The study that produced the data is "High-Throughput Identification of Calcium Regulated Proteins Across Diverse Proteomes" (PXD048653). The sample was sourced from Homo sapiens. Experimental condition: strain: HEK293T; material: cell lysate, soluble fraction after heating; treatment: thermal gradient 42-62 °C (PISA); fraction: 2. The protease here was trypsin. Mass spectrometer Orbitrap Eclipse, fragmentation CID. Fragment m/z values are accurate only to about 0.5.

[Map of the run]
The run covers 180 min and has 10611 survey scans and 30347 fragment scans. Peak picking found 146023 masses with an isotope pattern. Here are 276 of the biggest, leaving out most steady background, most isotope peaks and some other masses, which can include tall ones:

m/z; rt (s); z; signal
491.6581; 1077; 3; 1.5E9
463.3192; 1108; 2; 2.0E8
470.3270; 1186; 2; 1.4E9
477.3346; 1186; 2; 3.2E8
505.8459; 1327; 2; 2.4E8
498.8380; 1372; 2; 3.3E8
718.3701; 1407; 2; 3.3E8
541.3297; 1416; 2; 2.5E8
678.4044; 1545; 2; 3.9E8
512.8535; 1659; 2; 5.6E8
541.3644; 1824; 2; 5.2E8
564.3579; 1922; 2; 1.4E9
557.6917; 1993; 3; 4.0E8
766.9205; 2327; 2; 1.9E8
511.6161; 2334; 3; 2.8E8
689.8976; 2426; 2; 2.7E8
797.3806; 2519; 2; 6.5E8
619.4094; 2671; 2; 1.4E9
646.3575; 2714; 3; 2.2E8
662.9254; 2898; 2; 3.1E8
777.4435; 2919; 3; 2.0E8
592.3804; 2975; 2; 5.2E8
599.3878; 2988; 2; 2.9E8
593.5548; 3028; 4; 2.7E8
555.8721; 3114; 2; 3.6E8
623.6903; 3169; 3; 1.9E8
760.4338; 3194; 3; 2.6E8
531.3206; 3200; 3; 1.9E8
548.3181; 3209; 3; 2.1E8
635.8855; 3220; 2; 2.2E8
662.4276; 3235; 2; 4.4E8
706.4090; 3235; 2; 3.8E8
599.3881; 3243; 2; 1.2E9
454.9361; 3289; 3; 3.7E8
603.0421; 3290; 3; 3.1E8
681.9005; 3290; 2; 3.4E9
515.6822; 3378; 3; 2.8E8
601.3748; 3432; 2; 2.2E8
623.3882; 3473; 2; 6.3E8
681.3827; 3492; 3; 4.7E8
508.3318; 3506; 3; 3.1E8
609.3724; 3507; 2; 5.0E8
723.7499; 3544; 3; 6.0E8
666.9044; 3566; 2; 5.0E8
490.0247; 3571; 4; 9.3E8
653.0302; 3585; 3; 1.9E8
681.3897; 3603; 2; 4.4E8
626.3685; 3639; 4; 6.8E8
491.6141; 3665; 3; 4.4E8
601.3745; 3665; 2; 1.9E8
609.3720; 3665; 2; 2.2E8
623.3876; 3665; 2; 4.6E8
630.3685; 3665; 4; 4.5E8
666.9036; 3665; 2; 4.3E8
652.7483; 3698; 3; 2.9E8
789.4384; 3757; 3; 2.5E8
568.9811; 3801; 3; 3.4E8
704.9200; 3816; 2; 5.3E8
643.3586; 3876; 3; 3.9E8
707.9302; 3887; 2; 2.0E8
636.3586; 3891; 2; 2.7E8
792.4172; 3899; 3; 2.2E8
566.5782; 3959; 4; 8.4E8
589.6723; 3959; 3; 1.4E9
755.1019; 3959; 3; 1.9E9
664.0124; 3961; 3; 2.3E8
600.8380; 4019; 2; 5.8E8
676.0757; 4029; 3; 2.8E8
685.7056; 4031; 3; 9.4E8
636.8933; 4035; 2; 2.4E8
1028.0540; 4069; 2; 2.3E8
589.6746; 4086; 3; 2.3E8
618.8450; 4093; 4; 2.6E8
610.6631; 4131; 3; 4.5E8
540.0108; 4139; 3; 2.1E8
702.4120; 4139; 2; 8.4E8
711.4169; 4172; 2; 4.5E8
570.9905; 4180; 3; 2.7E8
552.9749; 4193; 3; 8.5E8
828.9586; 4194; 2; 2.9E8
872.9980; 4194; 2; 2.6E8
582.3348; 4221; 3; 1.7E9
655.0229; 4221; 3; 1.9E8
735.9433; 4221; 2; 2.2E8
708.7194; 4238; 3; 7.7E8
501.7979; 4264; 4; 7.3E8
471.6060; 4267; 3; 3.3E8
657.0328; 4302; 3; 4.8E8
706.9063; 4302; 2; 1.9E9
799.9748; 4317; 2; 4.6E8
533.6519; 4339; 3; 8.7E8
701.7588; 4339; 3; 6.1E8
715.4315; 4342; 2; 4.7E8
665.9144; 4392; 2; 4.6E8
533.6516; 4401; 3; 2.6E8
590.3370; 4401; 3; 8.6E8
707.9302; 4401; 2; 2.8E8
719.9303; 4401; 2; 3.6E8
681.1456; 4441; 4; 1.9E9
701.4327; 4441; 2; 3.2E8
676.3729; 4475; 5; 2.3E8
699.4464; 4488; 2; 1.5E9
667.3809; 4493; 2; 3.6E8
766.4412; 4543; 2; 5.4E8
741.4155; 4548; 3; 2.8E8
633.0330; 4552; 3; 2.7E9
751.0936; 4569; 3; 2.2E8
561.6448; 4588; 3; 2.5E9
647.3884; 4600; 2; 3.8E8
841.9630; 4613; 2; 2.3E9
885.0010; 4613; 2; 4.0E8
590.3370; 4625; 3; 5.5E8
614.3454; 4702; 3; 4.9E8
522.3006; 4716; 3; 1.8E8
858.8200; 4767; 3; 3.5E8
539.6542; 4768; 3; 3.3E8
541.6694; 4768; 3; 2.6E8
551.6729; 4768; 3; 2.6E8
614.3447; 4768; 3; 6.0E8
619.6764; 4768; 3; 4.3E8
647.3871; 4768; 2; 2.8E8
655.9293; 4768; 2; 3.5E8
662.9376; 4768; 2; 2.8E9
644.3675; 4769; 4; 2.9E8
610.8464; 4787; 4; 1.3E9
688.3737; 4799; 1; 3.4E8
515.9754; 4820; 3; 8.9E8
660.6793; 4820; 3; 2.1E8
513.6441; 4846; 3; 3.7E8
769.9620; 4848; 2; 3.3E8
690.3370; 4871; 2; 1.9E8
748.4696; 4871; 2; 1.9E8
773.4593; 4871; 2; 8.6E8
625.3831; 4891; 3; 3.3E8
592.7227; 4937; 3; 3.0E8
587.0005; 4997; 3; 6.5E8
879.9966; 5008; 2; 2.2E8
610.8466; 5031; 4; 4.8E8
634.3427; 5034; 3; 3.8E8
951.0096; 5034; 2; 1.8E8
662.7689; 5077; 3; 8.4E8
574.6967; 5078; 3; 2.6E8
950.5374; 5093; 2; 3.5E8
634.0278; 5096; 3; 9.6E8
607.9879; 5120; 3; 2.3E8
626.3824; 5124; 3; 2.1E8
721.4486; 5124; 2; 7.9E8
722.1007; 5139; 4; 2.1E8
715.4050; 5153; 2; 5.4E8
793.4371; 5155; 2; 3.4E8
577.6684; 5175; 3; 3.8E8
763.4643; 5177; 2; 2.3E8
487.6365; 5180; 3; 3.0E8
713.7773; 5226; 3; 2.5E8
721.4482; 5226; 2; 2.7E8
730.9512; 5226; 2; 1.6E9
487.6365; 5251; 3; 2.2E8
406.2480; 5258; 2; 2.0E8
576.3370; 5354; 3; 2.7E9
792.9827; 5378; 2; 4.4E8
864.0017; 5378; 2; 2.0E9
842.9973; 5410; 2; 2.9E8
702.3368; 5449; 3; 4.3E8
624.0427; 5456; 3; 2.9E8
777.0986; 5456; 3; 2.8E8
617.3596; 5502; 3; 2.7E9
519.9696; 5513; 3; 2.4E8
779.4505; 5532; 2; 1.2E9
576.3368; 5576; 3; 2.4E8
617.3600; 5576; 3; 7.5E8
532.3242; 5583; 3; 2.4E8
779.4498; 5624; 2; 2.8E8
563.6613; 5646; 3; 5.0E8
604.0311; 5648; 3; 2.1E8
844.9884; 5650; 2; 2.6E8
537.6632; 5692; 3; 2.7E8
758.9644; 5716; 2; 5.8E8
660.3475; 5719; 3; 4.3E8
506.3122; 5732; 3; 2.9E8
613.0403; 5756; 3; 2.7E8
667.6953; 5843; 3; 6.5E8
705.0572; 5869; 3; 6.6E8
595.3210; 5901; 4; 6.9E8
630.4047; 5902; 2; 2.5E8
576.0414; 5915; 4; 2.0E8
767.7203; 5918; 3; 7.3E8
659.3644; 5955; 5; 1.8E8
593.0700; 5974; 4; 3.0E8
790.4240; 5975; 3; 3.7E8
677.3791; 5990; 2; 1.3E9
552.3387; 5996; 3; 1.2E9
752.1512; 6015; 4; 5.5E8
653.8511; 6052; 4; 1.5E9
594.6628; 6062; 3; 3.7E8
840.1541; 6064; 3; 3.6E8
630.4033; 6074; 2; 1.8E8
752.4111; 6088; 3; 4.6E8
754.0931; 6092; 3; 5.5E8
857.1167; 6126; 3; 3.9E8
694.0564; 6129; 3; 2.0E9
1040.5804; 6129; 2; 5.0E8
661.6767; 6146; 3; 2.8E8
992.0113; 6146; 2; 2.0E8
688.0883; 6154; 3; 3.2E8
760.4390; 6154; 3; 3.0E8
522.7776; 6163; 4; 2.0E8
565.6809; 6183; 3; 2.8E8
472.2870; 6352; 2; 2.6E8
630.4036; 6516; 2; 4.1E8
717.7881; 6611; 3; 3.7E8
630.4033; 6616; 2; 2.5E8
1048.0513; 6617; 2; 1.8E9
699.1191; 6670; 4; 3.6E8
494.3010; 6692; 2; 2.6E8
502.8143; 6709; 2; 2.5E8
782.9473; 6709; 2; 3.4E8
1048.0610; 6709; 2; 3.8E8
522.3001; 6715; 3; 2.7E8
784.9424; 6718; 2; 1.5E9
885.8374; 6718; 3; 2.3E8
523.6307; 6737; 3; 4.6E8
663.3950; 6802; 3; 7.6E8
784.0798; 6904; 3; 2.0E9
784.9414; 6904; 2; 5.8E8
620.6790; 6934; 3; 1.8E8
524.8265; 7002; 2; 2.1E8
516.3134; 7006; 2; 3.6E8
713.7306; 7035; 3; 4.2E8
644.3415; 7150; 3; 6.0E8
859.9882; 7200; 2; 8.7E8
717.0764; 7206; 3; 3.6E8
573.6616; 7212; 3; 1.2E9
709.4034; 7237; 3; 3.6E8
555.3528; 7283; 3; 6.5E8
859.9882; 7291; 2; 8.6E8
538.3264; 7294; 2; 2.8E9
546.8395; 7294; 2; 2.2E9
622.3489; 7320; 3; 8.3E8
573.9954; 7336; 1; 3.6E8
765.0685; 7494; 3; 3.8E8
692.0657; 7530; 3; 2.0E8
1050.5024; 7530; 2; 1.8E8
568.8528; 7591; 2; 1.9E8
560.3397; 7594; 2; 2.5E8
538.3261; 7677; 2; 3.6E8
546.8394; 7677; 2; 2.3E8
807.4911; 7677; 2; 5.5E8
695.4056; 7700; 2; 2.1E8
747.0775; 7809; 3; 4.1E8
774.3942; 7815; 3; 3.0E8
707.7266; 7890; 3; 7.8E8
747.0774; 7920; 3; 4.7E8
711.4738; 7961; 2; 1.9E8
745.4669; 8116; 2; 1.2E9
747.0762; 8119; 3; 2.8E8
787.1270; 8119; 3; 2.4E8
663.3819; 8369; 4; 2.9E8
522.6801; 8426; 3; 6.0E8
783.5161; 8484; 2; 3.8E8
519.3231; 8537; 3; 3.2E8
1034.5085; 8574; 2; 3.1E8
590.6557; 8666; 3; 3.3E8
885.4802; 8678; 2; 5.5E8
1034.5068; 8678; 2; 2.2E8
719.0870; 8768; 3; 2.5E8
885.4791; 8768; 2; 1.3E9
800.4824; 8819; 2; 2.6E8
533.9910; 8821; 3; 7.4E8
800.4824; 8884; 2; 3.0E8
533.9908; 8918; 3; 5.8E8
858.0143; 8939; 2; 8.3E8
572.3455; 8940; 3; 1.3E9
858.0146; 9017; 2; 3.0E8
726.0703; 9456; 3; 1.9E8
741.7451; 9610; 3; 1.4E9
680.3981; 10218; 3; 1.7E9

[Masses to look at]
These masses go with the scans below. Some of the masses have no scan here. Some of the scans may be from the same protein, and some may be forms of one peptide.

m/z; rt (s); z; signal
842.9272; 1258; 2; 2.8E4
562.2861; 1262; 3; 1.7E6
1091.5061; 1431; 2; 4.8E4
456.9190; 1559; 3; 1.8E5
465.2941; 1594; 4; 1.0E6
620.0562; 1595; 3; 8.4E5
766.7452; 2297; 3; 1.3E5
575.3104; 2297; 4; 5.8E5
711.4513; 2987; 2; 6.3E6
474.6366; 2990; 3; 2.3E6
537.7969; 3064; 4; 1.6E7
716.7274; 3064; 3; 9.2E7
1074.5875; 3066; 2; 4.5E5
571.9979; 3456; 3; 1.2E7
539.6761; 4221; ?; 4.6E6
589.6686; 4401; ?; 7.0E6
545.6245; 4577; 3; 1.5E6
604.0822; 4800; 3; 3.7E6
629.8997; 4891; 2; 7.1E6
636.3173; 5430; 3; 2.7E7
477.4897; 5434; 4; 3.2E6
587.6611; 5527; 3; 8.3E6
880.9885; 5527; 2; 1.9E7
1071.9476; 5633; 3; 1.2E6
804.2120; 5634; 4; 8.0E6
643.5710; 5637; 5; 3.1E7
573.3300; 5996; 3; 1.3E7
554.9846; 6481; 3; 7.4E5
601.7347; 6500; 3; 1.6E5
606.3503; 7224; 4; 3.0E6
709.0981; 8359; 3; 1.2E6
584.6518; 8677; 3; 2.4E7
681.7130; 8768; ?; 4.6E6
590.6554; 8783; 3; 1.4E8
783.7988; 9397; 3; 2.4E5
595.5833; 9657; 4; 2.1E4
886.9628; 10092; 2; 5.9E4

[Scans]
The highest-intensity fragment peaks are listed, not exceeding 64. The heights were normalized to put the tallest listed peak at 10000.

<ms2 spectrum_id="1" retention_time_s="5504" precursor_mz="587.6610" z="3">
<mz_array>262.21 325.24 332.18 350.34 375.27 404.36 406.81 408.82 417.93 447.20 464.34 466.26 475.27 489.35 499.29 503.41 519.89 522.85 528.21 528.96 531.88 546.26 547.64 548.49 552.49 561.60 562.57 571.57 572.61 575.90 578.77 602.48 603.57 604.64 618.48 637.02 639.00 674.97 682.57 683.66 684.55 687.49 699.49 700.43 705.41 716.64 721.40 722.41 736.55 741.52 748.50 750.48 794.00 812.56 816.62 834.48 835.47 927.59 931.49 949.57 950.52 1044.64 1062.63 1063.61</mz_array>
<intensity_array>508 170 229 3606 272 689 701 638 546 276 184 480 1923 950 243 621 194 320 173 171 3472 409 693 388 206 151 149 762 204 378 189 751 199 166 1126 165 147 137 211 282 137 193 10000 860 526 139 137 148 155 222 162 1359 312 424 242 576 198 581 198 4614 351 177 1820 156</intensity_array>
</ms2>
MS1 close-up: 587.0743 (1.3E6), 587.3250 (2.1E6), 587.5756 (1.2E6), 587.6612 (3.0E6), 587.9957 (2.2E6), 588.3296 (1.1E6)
Candidate peptides:
- (+304.21)-VVDSEDLPLNISR [90%]
- (+304.21)-VVDSEDIPLNLSR [5%]
I/L variants: identical fragment masses.
Protein: Heat shock protein HSP 90-alpha (HSP90AA1, P07900) (or a close relative)
Fragment annotation under the best match: y2 (262.21); y3 (375.27); y4 (489.35); y5 (602.48); y6 (699.49); y6++ (350.34); y7 (812.56); y7++ (406.81); y8 (927.59); b1 (404.36); b2 (503.41); b3 (618.48); b4 (705.41); b5 (834.48); b6 (949.57); b6++ (475.27); b7 (1062.63); b7++ (531.88); b11++ (750.48); b12++ (794.00); b6-H2O++ (466.26); b7-H2O++ (522.85); b11-H2O++ (741.52); y5 isotope (603.57); y6 isotope (700.43); b5 isotope (835.47); b6 isotope (950.52); b7 isotope (1063.61)

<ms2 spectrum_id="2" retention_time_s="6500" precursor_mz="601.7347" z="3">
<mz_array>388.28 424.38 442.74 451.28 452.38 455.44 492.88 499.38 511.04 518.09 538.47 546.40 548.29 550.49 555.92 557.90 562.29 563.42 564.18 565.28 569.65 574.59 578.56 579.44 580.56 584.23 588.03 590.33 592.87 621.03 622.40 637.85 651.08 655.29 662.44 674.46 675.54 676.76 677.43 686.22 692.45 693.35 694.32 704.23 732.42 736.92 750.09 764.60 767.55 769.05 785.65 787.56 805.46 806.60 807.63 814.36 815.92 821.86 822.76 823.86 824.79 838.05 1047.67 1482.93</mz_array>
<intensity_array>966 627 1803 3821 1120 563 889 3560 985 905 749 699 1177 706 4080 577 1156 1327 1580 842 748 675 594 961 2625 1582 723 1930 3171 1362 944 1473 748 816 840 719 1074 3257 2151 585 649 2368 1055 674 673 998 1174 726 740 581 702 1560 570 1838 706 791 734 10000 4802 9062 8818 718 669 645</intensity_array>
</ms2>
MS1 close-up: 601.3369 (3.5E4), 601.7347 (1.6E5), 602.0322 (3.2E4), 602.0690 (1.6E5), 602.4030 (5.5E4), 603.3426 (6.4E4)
Candidate peptides:
- (+304.21)-FK(+304.21)ILLEK(+304.21) [90%]
- (+304.21)-FK(+304.21)LLLEK(+304.21) [10%]
I/L variants: identical fragment masses.
Protein: Exportin-T (XPOT, O43592) (or a close relative)
Fragment annotation under the best match: y1 (451.28); y2 (580.56); y3 (693.35); y4 (806.60); y6++ (676.76); b2++ (442.74); b3++ (499.38); b4++ (555.92); b6++ (677.43); y2-H2O (562.29); y2-NH3 (563.42); y3-H2O (675.54); a1 (424.38); y3 isotope (694.32); y4 isotope (807.63)

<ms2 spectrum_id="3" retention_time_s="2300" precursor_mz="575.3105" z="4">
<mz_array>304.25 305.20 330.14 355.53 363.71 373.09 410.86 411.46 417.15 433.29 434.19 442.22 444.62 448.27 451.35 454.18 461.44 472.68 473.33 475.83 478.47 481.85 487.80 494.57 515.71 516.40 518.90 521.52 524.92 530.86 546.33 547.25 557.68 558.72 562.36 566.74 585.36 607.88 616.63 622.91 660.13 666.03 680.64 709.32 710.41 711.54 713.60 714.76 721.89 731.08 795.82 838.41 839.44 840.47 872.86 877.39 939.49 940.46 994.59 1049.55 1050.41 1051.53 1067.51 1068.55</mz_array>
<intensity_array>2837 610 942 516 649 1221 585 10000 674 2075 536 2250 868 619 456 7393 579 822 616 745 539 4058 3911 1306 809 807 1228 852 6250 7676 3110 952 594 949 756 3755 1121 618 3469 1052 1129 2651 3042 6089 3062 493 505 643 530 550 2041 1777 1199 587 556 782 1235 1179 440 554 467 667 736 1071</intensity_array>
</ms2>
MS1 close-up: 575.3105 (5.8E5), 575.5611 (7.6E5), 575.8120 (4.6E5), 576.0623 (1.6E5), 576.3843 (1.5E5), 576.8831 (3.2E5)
Candidate peptides:
- (+304.21)-HLK(+304.21)EDQTEYLEER [99%]
Protein: Heat shock protein HSP 90-alpha (HSP90AA1, P07900) (or a close relative)
Fragment annotation: y2 (304.25); y3 (433.29); y4 (546.33); y5 (709.32); y6 (838.41); y7 (939.49); y8 (1067.51); b1 (442.22); b3++ (494.57); b5++ (616.63); b6++ (680.64); b6+++ (454.18); b7++ (731.08); b7+++ (487.80); b8++ (795.82); b8+++ (530.86); b9+++ (585.36); b10+++ (622.91); b11+++ (666.03); y8-H2O (1049.55); y3 isotope (434.19); y4 isotope (547.25); y5 isotope (710.41); y6 isotope (839.44); y8-H2O isotope (1050.41)

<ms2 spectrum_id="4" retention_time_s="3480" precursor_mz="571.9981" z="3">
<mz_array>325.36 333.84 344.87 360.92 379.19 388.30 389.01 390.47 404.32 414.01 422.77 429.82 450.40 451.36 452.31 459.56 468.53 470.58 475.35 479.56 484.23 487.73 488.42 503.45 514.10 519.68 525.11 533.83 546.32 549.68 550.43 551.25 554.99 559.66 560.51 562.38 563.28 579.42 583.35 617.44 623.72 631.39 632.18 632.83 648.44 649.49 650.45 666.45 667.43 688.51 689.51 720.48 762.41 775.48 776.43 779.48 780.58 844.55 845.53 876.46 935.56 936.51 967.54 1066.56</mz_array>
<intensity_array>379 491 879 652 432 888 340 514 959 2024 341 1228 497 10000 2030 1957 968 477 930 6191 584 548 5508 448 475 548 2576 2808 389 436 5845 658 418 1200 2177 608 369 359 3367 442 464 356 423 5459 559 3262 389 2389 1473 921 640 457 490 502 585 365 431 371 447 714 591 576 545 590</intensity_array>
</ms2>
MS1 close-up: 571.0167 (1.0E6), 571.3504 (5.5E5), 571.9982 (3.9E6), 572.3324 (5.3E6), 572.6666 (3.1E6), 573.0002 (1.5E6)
Candidate peptides:
- (+304.21)-VAAAASC(+57.02)LSQK(+304.21) [99%]
Protein: G2/mitotic-specific cyclin-B2 (CCNB2, O95067)
Fragment annotation: y1 (451.36); y2 (579.42); y3 (666.45); y4 (779.48); b1 (404.32); b2 (475.35); b3 (546.32); b4 (617.44); b5 (688.51); b5++ (344.87); b6 (775.48); b6++ (388.30); b7 (935.56); b7++ (468.53); b8++ (525.11); b10++ (632.83); y2-NH3 (562.38); y3-H2O (648.44); b7-H2O++ (459.56); y1 isotope (452.31)

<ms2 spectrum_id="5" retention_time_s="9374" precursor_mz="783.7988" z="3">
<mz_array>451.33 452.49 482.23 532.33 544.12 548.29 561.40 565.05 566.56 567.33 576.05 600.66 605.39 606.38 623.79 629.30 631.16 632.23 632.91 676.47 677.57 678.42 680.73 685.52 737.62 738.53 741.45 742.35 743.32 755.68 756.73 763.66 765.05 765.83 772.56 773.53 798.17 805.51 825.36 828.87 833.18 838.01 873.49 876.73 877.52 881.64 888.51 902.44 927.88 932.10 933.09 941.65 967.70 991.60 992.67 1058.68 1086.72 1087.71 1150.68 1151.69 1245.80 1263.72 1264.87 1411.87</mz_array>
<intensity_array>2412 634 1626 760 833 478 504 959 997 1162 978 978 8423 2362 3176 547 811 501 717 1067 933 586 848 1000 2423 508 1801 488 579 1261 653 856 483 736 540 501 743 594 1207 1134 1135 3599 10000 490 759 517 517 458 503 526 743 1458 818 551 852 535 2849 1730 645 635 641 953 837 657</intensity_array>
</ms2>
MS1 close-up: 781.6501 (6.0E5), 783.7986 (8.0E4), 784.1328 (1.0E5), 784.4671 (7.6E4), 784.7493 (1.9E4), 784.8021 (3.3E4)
Candidate peptides:
- (+304.21)-LFLFHTSLPIAEAPGK(+304.21) [99%]
Protein: Protein transport protein Sec24C (SEC24C, P53992)
Fragment annotation: y1 (451.33); y3 (605.39); y4 (676.47); y5 (805.51); y8 (1086.72); y8++ (544.12); y9++ (600.66); b6++ (532.33); b7 (1150.68); b7++ (576.05); b8 (1263.72); b9++ (680.73); b10++ (737.62); b13++ (873.49); y11-H2O++ (685.52); b8-H2O (1245.80); y1 isotope (452.49); y3 isotope (606.38); y8 isotope (1087.71); b8 isotope (1264.87)

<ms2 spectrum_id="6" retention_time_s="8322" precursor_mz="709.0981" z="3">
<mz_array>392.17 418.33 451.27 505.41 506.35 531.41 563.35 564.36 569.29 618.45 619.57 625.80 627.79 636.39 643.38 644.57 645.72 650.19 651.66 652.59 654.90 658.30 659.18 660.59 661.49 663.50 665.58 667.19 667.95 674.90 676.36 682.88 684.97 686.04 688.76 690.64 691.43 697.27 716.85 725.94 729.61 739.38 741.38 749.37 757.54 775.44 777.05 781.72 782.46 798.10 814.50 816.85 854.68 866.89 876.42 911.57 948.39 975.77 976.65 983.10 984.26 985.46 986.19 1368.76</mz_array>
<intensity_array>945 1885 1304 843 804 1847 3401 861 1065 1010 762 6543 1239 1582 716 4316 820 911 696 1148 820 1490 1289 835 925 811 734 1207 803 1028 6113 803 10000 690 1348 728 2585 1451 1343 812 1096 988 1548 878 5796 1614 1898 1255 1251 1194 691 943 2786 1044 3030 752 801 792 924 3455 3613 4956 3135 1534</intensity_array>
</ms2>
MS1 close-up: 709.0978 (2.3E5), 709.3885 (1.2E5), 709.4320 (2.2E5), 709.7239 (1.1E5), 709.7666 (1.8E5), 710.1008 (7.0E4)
Candidate peptides:
- (+304.21)-LLLLPPPSASSAFRVPR [90%]
Protein: Isoform 2 of Phosphoribosyl pyrophosphate synthase-associated protein 1 (PRPSAP1, Q14558-2)
Fragment annotation: y12++ (636.39); y13 (1368.76); y13++ (684.97); y14++ (741.38); y15++ (798.10); b1 (418.33); b2 (531.41); b3 (644.57); b4 (757.54); y7-H2O (814.50); a4 (729.61); b5 or y16++ (854.68); b3 isotope (645.72)

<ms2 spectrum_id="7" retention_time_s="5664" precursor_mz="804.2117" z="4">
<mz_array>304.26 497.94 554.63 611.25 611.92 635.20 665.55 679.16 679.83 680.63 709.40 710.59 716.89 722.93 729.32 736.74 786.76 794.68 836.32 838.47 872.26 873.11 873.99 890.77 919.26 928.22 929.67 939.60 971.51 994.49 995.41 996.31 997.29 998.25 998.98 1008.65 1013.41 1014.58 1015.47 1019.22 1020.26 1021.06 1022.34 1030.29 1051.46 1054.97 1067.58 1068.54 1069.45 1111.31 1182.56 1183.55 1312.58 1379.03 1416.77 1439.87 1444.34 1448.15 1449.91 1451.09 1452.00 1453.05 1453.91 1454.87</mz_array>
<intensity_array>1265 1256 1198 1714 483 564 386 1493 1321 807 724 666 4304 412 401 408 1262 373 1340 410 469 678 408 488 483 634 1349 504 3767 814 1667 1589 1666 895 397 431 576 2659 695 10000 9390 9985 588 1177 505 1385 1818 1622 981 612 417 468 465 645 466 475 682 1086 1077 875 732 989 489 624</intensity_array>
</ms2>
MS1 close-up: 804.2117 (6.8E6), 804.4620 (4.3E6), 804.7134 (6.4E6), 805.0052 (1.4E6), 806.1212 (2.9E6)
Relative to scan 3, this peptide measures about 915.60 Da heavier. Recurring here: that scan's y2, y5, y6, y7 and y8.
Candidate peptides:
- (+304.21)-GTK(+304.21)VILHLK(+304.21)EDQTEYLEER [99%]
Protein: Heat shock protein HSP 90-alpha (HSP90AA1, P07900) (or a close relative)
Fragment annotation: y2 (304.26); y5 (709.40); y6 (838.47); y7 (939.60); y8 (1067.58); y9 (1182.56); y13++ (997.29); y13+++ (665.55); b4 (994.49); b4++ (497.94); b5++ (554.63); b6++ (611.25); b7++ (679.83); b11+++ (716.89); b8-H2O (1453.05)

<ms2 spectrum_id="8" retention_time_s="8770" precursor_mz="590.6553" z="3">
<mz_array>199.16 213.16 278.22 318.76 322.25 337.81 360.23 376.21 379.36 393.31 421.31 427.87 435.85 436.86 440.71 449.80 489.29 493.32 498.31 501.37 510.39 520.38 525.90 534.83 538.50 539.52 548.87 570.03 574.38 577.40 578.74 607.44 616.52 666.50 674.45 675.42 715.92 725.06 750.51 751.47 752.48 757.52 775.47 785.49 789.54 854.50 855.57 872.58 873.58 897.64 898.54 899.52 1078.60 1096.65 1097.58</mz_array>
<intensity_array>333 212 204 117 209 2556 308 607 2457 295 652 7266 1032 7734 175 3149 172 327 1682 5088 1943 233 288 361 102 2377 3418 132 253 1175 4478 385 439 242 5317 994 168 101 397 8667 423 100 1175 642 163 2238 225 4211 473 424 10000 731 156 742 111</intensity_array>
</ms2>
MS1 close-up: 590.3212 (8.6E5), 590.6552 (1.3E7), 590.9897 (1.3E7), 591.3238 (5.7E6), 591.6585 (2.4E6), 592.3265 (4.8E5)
Candidate peptides:
- (+304.21)-SFPDFPTPGVVFR [99%]
Protein: Adenine phosphoribosyltransferase (APRT, P07741)
Fragment annotation: y2 (322.25); y3 (421.31); y4 (520.38); y5 (577.40); y6 (674.45); y6++ (337.81); y7 (775.47); y8 (872.58); y8++ (436.86); y9++ (510.39); y11++ (616.52); b2 (539.52); b4 (751.47); b5 (898.54); b5++ (449.80); b6++ (498.31); b7 (1096.65); b7++ (548.87); y7-H2O++ (379.36); y8-H2O (854.50); y8-H2O++ (427.87); y9-H2O++ (501.37); y11-H2O++ (607.44); b10-H2O++ (666.50); b4 isotope (752.48); y8 isotope (873.58); b5 isotope (899.52); b7 isotope (1097.58)

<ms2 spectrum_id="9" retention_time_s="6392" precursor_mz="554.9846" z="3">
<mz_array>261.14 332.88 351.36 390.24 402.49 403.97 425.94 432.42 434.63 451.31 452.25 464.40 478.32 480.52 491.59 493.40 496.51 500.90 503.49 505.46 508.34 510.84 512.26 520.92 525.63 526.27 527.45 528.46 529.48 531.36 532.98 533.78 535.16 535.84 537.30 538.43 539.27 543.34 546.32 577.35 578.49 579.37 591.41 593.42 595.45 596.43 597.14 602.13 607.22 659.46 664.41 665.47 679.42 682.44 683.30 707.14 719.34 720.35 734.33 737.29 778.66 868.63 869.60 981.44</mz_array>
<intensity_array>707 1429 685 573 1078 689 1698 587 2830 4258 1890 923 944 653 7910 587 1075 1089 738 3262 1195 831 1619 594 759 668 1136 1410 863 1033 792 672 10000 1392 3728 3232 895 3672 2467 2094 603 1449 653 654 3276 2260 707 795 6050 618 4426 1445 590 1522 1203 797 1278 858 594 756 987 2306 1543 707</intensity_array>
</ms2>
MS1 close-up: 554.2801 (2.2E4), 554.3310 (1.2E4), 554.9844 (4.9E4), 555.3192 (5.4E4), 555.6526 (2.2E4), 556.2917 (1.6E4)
Candidate peptides:
- (+304.21)-MLTSMLSGSK(+304.21) [99%]
Protein: Pseudouridylate synthase TRUB1 (TRUB1, Q8WWH5)
Fragment annotation: y1 (451.31); y2 (538.43); y3 (595.45); y4 (682.44); b5 (868.63); b6++ (491.59); b7++ (535.16); b9++ (607.22); y4-H2O (664.41); b2-H2O (531.36); b5-H2O++ (425.94); y2 isotope (539.27); b5 isotope (869.60)

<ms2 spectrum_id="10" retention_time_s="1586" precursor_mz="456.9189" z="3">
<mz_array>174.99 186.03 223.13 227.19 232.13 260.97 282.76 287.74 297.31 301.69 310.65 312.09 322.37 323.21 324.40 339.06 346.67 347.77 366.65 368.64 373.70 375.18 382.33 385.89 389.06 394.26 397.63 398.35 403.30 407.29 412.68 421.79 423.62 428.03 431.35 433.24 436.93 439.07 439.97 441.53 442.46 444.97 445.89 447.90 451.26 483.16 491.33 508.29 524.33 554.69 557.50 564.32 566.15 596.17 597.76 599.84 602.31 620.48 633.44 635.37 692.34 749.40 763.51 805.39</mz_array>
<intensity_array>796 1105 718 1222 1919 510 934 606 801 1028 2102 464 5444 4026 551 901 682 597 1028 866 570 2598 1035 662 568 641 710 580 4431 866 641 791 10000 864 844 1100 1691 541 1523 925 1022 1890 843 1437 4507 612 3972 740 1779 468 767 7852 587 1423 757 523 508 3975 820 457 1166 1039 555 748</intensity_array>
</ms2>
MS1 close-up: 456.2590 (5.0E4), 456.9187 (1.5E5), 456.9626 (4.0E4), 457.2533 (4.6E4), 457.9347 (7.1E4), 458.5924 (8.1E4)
Candidate peptides:
- (+304.21)-SVEGQLEFR [99%]
Protein: Heat shock protein HSP 90-alpha (HSP90AA1, P07900) (or a close relative)
Fragment annotation: y2 (322.37); y3 (451.26); y4 (564.32); y4++ (282.76); y5 (692.34); y5++ (346.67); y6 (749.40); y6++ (375.18); y7++ (439.97); b2 (491.33); b3 (620.48); b5 (805.39); b5++ (403.30); b7++ (524.33); y3-H2O (433.24); b3-H2O (602.31); b5-H2O++ (394.26)

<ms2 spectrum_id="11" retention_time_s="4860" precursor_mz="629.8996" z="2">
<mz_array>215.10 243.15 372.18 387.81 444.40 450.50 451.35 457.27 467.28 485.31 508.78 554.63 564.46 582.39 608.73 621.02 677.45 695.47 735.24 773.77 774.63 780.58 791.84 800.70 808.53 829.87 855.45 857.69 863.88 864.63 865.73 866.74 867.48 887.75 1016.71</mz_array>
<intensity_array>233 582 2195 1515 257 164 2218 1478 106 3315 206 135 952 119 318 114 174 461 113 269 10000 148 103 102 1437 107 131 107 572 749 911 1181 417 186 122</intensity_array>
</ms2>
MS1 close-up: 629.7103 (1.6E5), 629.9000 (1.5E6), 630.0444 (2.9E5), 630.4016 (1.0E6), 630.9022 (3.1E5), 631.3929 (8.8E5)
Candidate peptides:
- LEEIPLIK(+304.21) [99%]
Protein: Eukaryotic translation initiation factor 3 subunit A (EIF3A, Q14152)
Fragment annotation: y1 (451.35); y2 (564.46); y4 (774.63); y4++ (387.81); y5++ (444.40); y6++ (508.78); b2 (243.15); b3 (372.18); b4 (485.31); b5 (582.39); b6 (695.47); b7 (808.53); b4-H2O (467.28); a2 (215.10); a4 (457.27)

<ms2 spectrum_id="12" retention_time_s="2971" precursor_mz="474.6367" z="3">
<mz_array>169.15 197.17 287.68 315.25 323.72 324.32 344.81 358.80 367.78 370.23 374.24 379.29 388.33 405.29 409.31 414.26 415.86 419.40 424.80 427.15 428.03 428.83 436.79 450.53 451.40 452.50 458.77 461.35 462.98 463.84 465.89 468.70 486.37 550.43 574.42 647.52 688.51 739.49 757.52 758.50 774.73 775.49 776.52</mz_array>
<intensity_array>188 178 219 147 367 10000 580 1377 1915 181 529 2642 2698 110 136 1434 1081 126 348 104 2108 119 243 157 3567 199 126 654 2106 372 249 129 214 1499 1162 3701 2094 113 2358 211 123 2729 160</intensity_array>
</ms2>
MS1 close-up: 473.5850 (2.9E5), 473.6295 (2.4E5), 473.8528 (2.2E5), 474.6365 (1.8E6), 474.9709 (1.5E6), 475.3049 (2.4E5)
Candidate peptides:
- (+304.21)-GVLNSPVK(+304.21) [99%]
Protein: Protein transport protein Sec24C (SEC24C, P53992)
Fragment annotation: y1 (451.40); y2 (550.43); y3 (647.52); y3++ (324.32); y4++ (367.78); y5++ (424.80); b2 (461.35); b3 (574.42); b4 (688.51); b4++ (344.81); b5 (775.49); b5++ (388.33); b6++ (436.79); b7++ (486.37); y4-H2O++ (358.80); y5-H2O++ (415.86); b5-H2O (757.52); b5-H2O++ (379.29); b6-H2O++ (428.03); y1 isotope (452.50); b5 isotope (776.52)

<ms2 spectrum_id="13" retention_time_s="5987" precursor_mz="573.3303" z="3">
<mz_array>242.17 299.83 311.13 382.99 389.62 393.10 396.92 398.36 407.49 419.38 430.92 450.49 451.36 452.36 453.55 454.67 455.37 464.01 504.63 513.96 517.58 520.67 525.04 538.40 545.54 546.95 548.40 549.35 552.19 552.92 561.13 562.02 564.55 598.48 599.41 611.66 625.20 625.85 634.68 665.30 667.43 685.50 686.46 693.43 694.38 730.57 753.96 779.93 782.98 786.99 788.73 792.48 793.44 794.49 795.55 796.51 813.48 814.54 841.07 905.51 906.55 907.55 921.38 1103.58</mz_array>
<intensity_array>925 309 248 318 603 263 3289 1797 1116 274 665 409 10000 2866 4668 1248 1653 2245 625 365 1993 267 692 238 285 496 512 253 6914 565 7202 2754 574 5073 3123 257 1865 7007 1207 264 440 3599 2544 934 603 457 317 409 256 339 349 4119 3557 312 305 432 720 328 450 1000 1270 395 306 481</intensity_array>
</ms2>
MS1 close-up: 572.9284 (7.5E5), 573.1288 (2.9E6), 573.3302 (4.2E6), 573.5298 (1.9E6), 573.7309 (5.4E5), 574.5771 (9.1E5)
Candidate peptides:
- (+304.21)-DC(+57.02)LVLQSFK(+304.21) [99%]
Protein: Phosphatidylinositol 4-phosphate 5-kinase type-1 alpha (PIP5K1A, Q99755) (or a close relative)
Fragment annotation: y1 (451.36); y2 (598.48); y2++ (299.83); y3 (685.50); y4 (813.48); y4++ (407.49); y5++ (464.01); b3 (693.43); b4 (792.48); b4++ (396.92); b5 (905.51); b5++ (453.55); b6++ (517.58); b7++ (561.13); b8++ (634.68); y3-H2O (667.43); y4-NH3 (796.51); y4-H2O++ (398.36); b7-NH3 (1103.58); a2 or b7-H2O++ (552.19); y1 isotope (452.36); y4 isotope (814.54)

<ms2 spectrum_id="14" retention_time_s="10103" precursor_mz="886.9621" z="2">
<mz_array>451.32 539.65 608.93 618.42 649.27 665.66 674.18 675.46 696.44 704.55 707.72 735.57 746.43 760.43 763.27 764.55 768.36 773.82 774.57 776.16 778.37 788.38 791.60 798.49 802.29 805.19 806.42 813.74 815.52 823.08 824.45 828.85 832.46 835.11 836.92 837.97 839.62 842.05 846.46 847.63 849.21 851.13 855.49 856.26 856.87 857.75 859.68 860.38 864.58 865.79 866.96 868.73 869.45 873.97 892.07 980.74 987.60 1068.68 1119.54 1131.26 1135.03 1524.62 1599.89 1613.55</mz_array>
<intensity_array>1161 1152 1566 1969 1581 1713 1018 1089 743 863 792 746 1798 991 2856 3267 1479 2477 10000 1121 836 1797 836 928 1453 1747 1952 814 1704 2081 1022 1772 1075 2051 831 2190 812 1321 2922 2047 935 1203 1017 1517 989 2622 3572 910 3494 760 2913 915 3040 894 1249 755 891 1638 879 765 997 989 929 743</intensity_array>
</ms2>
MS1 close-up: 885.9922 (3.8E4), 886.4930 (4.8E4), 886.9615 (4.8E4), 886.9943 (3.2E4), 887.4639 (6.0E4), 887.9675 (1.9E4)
Candidate peptides: no peptide assigned

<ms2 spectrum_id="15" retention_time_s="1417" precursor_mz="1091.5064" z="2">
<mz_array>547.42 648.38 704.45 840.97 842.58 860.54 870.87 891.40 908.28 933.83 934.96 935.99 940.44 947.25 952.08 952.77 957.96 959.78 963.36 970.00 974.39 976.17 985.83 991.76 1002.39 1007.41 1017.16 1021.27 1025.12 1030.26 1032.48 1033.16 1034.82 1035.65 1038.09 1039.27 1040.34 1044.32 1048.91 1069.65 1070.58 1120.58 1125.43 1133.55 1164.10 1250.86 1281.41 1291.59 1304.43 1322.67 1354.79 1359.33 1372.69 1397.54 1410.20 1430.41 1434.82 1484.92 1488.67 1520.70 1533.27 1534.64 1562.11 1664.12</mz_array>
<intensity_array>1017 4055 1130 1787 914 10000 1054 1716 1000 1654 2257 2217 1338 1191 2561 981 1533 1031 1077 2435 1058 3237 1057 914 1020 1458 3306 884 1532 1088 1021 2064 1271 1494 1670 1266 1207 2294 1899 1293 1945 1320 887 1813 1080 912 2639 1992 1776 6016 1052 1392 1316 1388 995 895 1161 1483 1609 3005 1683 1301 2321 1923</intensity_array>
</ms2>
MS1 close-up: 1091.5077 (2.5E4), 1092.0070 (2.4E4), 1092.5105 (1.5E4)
Candidate peptides:
- (+304.21)-LEDNDSAASDPDAETTAR [90%]
Protein: Centrosomal protein of 41 kDa (CEP41, Q9BYV8)
Fragment annotation: y6 (648.38); y8 (860.54); y11 (1133.55); y13 (1291.59); y15 (1520.70); b2 (547.42); b5 (891.40); b8 (1120.58); b10 (1322.67); b12 (1534.64); b7-NH3 (1032.48)

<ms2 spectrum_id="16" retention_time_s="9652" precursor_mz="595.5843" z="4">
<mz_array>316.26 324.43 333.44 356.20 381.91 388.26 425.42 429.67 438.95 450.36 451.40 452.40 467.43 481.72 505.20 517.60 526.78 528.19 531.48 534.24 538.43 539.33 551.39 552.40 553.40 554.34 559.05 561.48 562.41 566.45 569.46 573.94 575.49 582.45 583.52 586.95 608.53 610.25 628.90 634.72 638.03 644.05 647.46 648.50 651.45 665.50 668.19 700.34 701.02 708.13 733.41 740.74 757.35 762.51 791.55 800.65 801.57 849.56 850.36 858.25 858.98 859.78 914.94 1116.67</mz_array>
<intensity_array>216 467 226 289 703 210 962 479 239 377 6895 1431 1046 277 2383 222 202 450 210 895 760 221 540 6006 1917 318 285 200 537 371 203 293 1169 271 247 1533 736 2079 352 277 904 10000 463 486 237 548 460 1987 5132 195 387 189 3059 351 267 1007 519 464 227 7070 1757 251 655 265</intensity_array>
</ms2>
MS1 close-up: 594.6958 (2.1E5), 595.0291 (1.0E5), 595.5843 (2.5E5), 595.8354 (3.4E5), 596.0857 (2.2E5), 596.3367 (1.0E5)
Candidate peptides:
- (+304.21)-N(+0.98)GGLGHM(+15.99)NIALLSDLTK(+304.21) [90%]
Protein: Thioredoxin-dependent peroxide reductase, mitochondrial (PRDX3, P30048)
Fragment annotation: y1 (451.40); y2 (552.40); y3 (665.50); b3 (534.24); b9++ (608.53); b10++ (644.05); b11++ (700.34); b12++ (757.35); b13++ (800.65); b14++ (858.25); y4-H2O (762.51); y1 isotope (452.40); y2 isotope (553.40)

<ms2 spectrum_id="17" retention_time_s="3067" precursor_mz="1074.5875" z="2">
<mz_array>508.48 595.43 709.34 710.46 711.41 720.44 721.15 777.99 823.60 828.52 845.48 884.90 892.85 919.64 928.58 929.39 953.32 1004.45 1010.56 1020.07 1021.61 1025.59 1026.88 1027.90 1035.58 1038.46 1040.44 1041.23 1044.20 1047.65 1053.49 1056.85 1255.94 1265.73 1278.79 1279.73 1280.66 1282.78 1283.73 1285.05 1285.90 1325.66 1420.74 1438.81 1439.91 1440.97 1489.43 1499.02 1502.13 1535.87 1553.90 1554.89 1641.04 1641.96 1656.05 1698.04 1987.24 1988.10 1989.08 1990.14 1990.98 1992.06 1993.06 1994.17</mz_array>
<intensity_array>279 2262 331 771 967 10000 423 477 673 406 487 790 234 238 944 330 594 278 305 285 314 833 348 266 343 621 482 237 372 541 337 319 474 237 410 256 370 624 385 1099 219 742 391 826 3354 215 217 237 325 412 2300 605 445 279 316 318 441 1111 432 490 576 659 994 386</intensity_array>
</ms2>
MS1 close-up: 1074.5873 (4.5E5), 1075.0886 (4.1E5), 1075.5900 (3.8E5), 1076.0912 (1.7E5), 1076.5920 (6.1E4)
Candidate peptides:
- YESLTDPSK(+304.21)LDSGK(+304.21) [99%]
Protein: Heat shock protein HSP 90-alpha (HSP90AA1, P07900) (or a close relative)
Fragment annotation: y2 (508.48); y3 (595.43); y4 (710.46); y5 (823.60); y6 (1255.94); y8 (1439.91); y8++ (720.44); y10 (1656.05); y10++ (828.52); y12++ (928.58); b6 (709.34); b9 (1325.66); b10 (1438.81); b11 (1553.90); b13 (1698.04); b10-H2O (1420.74); b11-H2O (1535.87); y8 isotope (1440.97)

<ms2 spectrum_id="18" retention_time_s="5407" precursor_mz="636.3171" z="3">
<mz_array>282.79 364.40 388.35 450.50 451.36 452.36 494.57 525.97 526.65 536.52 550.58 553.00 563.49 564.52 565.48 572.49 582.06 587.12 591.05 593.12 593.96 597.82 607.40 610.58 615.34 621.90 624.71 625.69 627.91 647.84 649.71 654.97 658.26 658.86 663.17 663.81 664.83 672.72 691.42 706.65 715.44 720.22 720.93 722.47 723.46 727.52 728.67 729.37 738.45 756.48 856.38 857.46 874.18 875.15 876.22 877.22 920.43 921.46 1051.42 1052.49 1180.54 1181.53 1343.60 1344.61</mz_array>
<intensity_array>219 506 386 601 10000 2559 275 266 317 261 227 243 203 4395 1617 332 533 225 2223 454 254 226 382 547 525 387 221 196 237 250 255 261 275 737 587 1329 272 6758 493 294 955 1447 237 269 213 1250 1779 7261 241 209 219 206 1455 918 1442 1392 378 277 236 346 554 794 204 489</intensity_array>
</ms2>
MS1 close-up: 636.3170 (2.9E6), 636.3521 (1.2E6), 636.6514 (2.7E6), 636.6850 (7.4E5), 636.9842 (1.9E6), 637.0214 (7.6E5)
Candidate peptides:
- GMLREDSMMEYLK(+304.21) [99%]
Protein: Radixin (RDX, P35241)
Fragment annotation: y1 (451.36); y2 (564.52); y3 (727.52); b8 (920.43); b9 (1051.42); b10 (1180.54); b10++ (591.05); b11 (1343.60); b11++ (672.72); b12++ (728.67); b12-H2O++ or b12-NH3++ (720.22); y1 isotope (452.36); y2 isotope (565.48); b8 isotope (921.46)

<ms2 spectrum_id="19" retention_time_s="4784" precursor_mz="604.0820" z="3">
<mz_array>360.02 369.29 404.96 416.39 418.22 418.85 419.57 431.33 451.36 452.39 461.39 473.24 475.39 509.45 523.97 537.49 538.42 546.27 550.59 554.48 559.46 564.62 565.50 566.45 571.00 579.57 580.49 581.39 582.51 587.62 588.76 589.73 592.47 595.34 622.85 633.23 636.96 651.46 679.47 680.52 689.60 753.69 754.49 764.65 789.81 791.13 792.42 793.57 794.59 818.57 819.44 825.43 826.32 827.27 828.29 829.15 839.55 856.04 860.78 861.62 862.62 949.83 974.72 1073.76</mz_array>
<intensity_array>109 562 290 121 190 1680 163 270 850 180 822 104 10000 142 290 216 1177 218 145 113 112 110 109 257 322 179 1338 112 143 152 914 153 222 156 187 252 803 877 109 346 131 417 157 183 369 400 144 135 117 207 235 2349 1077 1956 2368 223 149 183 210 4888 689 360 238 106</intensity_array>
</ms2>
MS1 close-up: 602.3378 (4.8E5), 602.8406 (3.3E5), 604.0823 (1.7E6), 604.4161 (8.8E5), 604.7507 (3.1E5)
Candidate peptides:
- (+304.21)-K(+304.21)VIPIISK(+304.21) [99%]
Protein: Formin-binding protein 1-like (FNBP1L, Q5T0N5)
Fragment annotation: y1 (451.36); y2 (538.42); y3 (651.46); y5 (861.62); y5++ (431.33); y6 (974.72); y7++ (537.49); b1++ (369.29); b2++ (418.85); b3 (949.83); b3++ (475.39); b4++ (523.97); b5++ (580.49); b6++ (636.96); b7++ (680.52); b2-H2O (818.57); y1 isotope (452.39); y5 isotope (862.62)

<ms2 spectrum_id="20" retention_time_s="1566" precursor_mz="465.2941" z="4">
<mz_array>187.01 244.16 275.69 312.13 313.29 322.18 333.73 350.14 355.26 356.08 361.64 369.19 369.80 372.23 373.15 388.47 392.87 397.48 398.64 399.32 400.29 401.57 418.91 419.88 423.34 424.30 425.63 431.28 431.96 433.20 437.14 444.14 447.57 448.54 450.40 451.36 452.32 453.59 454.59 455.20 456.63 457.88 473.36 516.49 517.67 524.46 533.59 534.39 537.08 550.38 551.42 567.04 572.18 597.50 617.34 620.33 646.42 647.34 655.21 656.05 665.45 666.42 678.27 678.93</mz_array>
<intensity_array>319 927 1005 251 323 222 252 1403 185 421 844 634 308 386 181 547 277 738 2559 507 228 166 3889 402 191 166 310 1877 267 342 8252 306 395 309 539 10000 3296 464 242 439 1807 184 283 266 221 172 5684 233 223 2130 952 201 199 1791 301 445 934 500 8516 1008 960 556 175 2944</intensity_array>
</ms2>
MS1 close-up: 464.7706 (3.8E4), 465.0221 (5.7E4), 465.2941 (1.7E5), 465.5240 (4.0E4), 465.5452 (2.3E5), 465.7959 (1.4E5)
Candidate peptides:
- (+304.21)-K(+304.21)VTQQDVK(+304.21) [99%]
Protein: Radixin (RDX, P35241)
Fragment annotation: y1 (451.36); y2 (550.38); y2++ (275.69); y3 (665.45); b2++ (418.91); b4++ (533.59); b5++ (597.50); b6++ (655.21); y1 isotope (452.32); y2 isotope (551.42)

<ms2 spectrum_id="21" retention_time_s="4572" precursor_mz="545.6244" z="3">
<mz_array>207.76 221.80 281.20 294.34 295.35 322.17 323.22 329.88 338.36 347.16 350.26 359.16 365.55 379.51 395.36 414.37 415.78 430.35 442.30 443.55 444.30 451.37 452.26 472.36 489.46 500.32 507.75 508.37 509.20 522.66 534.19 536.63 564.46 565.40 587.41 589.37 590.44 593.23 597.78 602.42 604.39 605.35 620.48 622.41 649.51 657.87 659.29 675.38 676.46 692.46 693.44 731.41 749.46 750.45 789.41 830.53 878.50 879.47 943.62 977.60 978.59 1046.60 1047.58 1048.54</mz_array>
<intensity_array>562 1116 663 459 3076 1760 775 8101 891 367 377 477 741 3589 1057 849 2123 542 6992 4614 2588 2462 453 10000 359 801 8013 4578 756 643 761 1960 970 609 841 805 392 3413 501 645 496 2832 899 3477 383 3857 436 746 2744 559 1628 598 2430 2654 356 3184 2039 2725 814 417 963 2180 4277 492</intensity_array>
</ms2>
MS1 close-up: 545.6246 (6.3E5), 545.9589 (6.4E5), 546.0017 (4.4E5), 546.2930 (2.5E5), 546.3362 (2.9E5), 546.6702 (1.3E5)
Compared with scan 10, the neutral mass is about 266.12 Da heavier. The peaks in common include that scan's y2, y3, y4, y5 and y6. Moved by the same mass, divided by the ion's charge: scan 10's b5++ to 536.63 (b7++ here).
Candidate peptides:
- (+304.21)-HFS(-18.01)VEGQLEFR [90%]
Protein: Heat shock protein HSP 90-alpha (HSP90AA1, P07900) (or a close relative)
Fragment annotation: y2 (322.17); y3 (451.37); y4 (564.46); y5 (692.46); y6 (749.46); y7 (878.50); y8 (977.60); y8++ (489.46); y9 (1046.60); b1 (442.30); b1++ (221.80); b2 (589.37); b2++ (295.35); b3++ (329.88); b4++ (379.51); b6 (943.62); b6++ (472.36); b7++ (536.63); b8++ (593.23); y5-NH3 (675.38); a1 (414.37); y3 isotope (452.26); b2 isotope (590.44)

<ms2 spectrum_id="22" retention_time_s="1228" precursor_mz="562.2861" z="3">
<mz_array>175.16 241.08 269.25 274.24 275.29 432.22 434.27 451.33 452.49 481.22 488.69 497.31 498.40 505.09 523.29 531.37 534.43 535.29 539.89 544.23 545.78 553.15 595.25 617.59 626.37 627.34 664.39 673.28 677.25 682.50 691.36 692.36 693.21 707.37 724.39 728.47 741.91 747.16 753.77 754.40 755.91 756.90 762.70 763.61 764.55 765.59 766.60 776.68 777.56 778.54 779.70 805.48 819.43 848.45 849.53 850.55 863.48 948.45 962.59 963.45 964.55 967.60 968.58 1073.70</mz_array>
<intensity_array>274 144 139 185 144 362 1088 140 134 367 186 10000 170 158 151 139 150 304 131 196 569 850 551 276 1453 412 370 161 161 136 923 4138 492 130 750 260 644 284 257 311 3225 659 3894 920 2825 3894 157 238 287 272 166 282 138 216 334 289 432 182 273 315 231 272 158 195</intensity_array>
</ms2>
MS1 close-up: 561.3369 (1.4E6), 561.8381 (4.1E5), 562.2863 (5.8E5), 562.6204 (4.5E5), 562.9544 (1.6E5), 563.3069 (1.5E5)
Candidate peptides:
- (+304.21)-EEELREYQER [99%]
Protein: Eukaryotic translation initiation factor 3 subunit A (EIF3A, Q14152)
Fragment annotation: y1 (175.16); y3 (432.22); y4 (595.25); y5 (724.39); y7++ (497.31); y9++ (626.37); b1 (434.27); b3 (692.36); b4 (805.48); b5++ (481.22); b6++ (545.78); b8++ (691.36); b9++ (755.91); a2 (535.29); a3 (664.39); y8-H2O++ or y8-NH3++ (553.15); b3 isotope (693.21)

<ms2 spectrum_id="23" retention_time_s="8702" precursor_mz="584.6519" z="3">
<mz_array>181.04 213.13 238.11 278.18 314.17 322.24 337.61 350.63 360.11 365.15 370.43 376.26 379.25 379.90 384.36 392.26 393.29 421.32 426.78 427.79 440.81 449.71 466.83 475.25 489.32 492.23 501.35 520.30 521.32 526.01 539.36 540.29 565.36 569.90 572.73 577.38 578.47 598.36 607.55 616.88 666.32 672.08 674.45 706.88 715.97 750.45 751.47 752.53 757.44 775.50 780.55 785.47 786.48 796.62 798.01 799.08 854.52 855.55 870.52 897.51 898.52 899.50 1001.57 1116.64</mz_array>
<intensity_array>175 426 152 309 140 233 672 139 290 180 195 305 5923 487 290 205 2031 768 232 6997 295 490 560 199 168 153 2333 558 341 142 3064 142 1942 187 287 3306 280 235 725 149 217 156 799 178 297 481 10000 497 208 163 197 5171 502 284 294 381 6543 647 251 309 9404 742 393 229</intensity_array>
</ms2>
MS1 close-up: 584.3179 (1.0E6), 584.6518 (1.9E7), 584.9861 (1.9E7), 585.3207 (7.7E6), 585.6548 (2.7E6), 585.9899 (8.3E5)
Relative to scan 8, the neutral mass is about 18.01 Da lighter. The peaks in common include that scan's b2, b4, b5, y2, y3, y4, y5 and y6. Moved by the same mass, divided by the ion's charge: that scan's y7 to 757.44, y8 to 854.52, y8++ to 427.79, y9++ to 501.35, y11++ to 607.55.
Candidate peptides:
- (+304.21)-SFPDFPT(-18.01)PGVVFR [75%]
Protein: Adenine phosphoribosyltransferase (APRT, P07741), if the peptide is right
Fragment annotation: y2 (322.24); y3 (421.32); y4 (520.30); y5 (577.38); y6 (674.45); y7 (757.44); y7++ (379.25); y8 (854.52); y8++ (427.79); y9 (1001.57); y9++ (501.35); y10 (1116.64); y11++ (607.55); b1 (392.26); b2 (539.36); b4 (751.47); b5 (898.52); b10++ (666.32); b11++ (715.97); y11-H2O++ (598.36); a5 (870.52); b2 isotope (540.29); y5 isotope (578.47); b4 isotope (752.53); y8 isotope (855.55); b5 isotope (899.50)

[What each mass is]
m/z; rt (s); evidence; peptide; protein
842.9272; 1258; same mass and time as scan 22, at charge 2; (+304.21)-EEELREYQER; EIF3A
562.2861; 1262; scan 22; (+304.21)-EEELREYQER; EIF3A
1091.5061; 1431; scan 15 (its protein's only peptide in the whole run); (+304.21)-LEDNDSAASDPDAETTAR; CEP41 (rests on one peptide)
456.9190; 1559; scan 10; (+304.21)-SVEGQLEFR; HSP90AA1 (or a close relative)
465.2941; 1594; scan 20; (+304.21)-K(+304.21)VTQQDVK(+304.21); RDX
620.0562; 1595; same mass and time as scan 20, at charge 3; (+304.21)-K(+304.21)VTQQDVK(+304.21); RDX
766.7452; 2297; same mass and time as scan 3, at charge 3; (+304.21)-HLK(+304.21)EDQTEYLEER; HSP90AA1 (or a close relative)
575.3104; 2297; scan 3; (+304.21)-HLK(+304.21)EDQTEYLEER; HSP90AA1 (or a close relative)
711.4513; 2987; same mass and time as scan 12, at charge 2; (+304.21)-GVLNSPVK(+304.21); SEC24C
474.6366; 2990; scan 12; (+304.21)-GVLNSPVK(+304.21); SEC24C
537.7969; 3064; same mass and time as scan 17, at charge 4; YESLTDPSK(+304.21)LDSGK(+304.21); HSP90AA1 (or a close relative)
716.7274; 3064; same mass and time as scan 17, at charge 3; YESLTDPSK(+304.21)LDSGK(+304.21); HSP90AA1 (or a close relative)
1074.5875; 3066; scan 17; YESLTDPSK(+304.21)LDSGK(+304.21); HSP90AA1 (or a close relative)
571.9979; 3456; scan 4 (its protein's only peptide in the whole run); (+304.21)-VAAAASC(+57.02)LSQK(+304.21); CCNB2 (rests on one peptide)
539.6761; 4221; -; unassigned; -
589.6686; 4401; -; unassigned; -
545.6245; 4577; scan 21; (+304.21)-HFS(-18.01)VEGQLEFR; HSP90AA1 (or a close relative)
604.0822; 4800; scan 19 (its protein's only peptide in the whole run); (+304.21)-K(+304.21)VIPIISK(+304.21); FNBP1L (rests on one peptide)
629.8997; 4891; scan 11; LEEIPLIK(+304.21); EIF3A
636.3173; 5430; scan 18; GMLREDSMMEYLK(+304.21); RDX
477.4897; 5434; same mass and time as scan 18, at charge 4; GMLREDSMMEYLK(+304.21); RDX
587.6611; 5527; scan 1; (+304.21)-VVDSEDLPLNISR; HSP90AA1 (or a close relative)
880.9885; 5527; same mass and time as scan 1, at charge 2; (+304.21)-VVDSEDLPLNISR; HSP90AA1 (or a close relative)
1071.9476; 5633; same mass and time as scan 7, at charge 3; (+304.21)-GTK(+304.21)VILHLK(+304.21)EDQTEYLEER; HSP90AA1 (or a close relative)
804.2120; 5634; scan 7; (+304.21)-GTK(+304.21)VILHLK(+304.21)EDQTEYLEER; HSP90AA1 (or a close relative)
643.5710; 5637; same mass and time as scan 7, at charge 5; (+304.21)-GTK(+304.21)VILHLK(+304.21)EDQTEYLEER; HSP90AA1 (or a close relative)
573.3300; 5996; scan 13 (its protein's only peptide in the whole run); (+304.21)-DC(+57.02)LVLQSFK(+304.21); PIP5K1A (or a close relative) (rests on one peptide)
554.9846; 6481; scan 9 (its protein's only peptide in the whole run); (+304.21)-MLTSMLSGSK(+304.21); TRUB1 (rests on one peptide)
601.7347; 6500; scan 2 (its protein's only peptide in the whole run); (+304.21)-FK(+304.21)ILLEK(+304.21); XPOT (or a close relative) (rests on one peptide)
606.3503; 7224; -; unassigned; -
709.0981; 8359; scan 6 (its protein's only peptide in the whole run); (+304.21)-LLLLPPPSASSAFRVPR; PRPSAP1 (rests on one peptide)
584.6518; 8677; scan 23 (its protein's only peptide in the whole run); (+304.21)-SFPDFPT(-18.01)PGVVFR (uncertain); APRT, if the peptide is right (rests on one peptide)
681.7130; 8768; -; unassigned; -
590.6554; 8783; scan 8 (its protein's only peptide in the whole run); (+304.21)-SFPDFPTPGVVFR; APRT (rests on one peptide)
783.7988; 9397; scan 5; (+304.21)-LFLFHTSLPIAEAPGK(+304.21); SEC24C
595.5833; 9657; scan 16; (+304.21)-N(+0.98)GGLGHM(+15.99)NIALLSDLTK(+304.21); PRDX3
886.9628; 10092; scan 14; unassigned; -

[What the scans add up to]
- Scans 1, 3, 7, 10, 17 and 21: 6 peptides of Heat shock protein HSP 90-alpha (HSP90AA1, P07900). These scans cover residues 61-74, 183-201, 328-338 and 388-400 of its 732 residues. Each could also come from a close relative.
- Scans 5 and 12: 2 peptides of Protein transport protein Sec24C (SEC24C, P53992). These scans cover residues 639-654 and 858-865 of its 1094 residues.
- Scans 11 and 22: 2 peptides of Eukaryotic translation initiation factor 3 subunit A (EIF3A, Q14152). These scans cover residues 704-711 and 838-847 of its 1382 residues.
- Scans 18 and 20: 2 peptides of Radixin (RDX, P35241). These scans cover residues 64-71 and 181-193 of its 583 residues.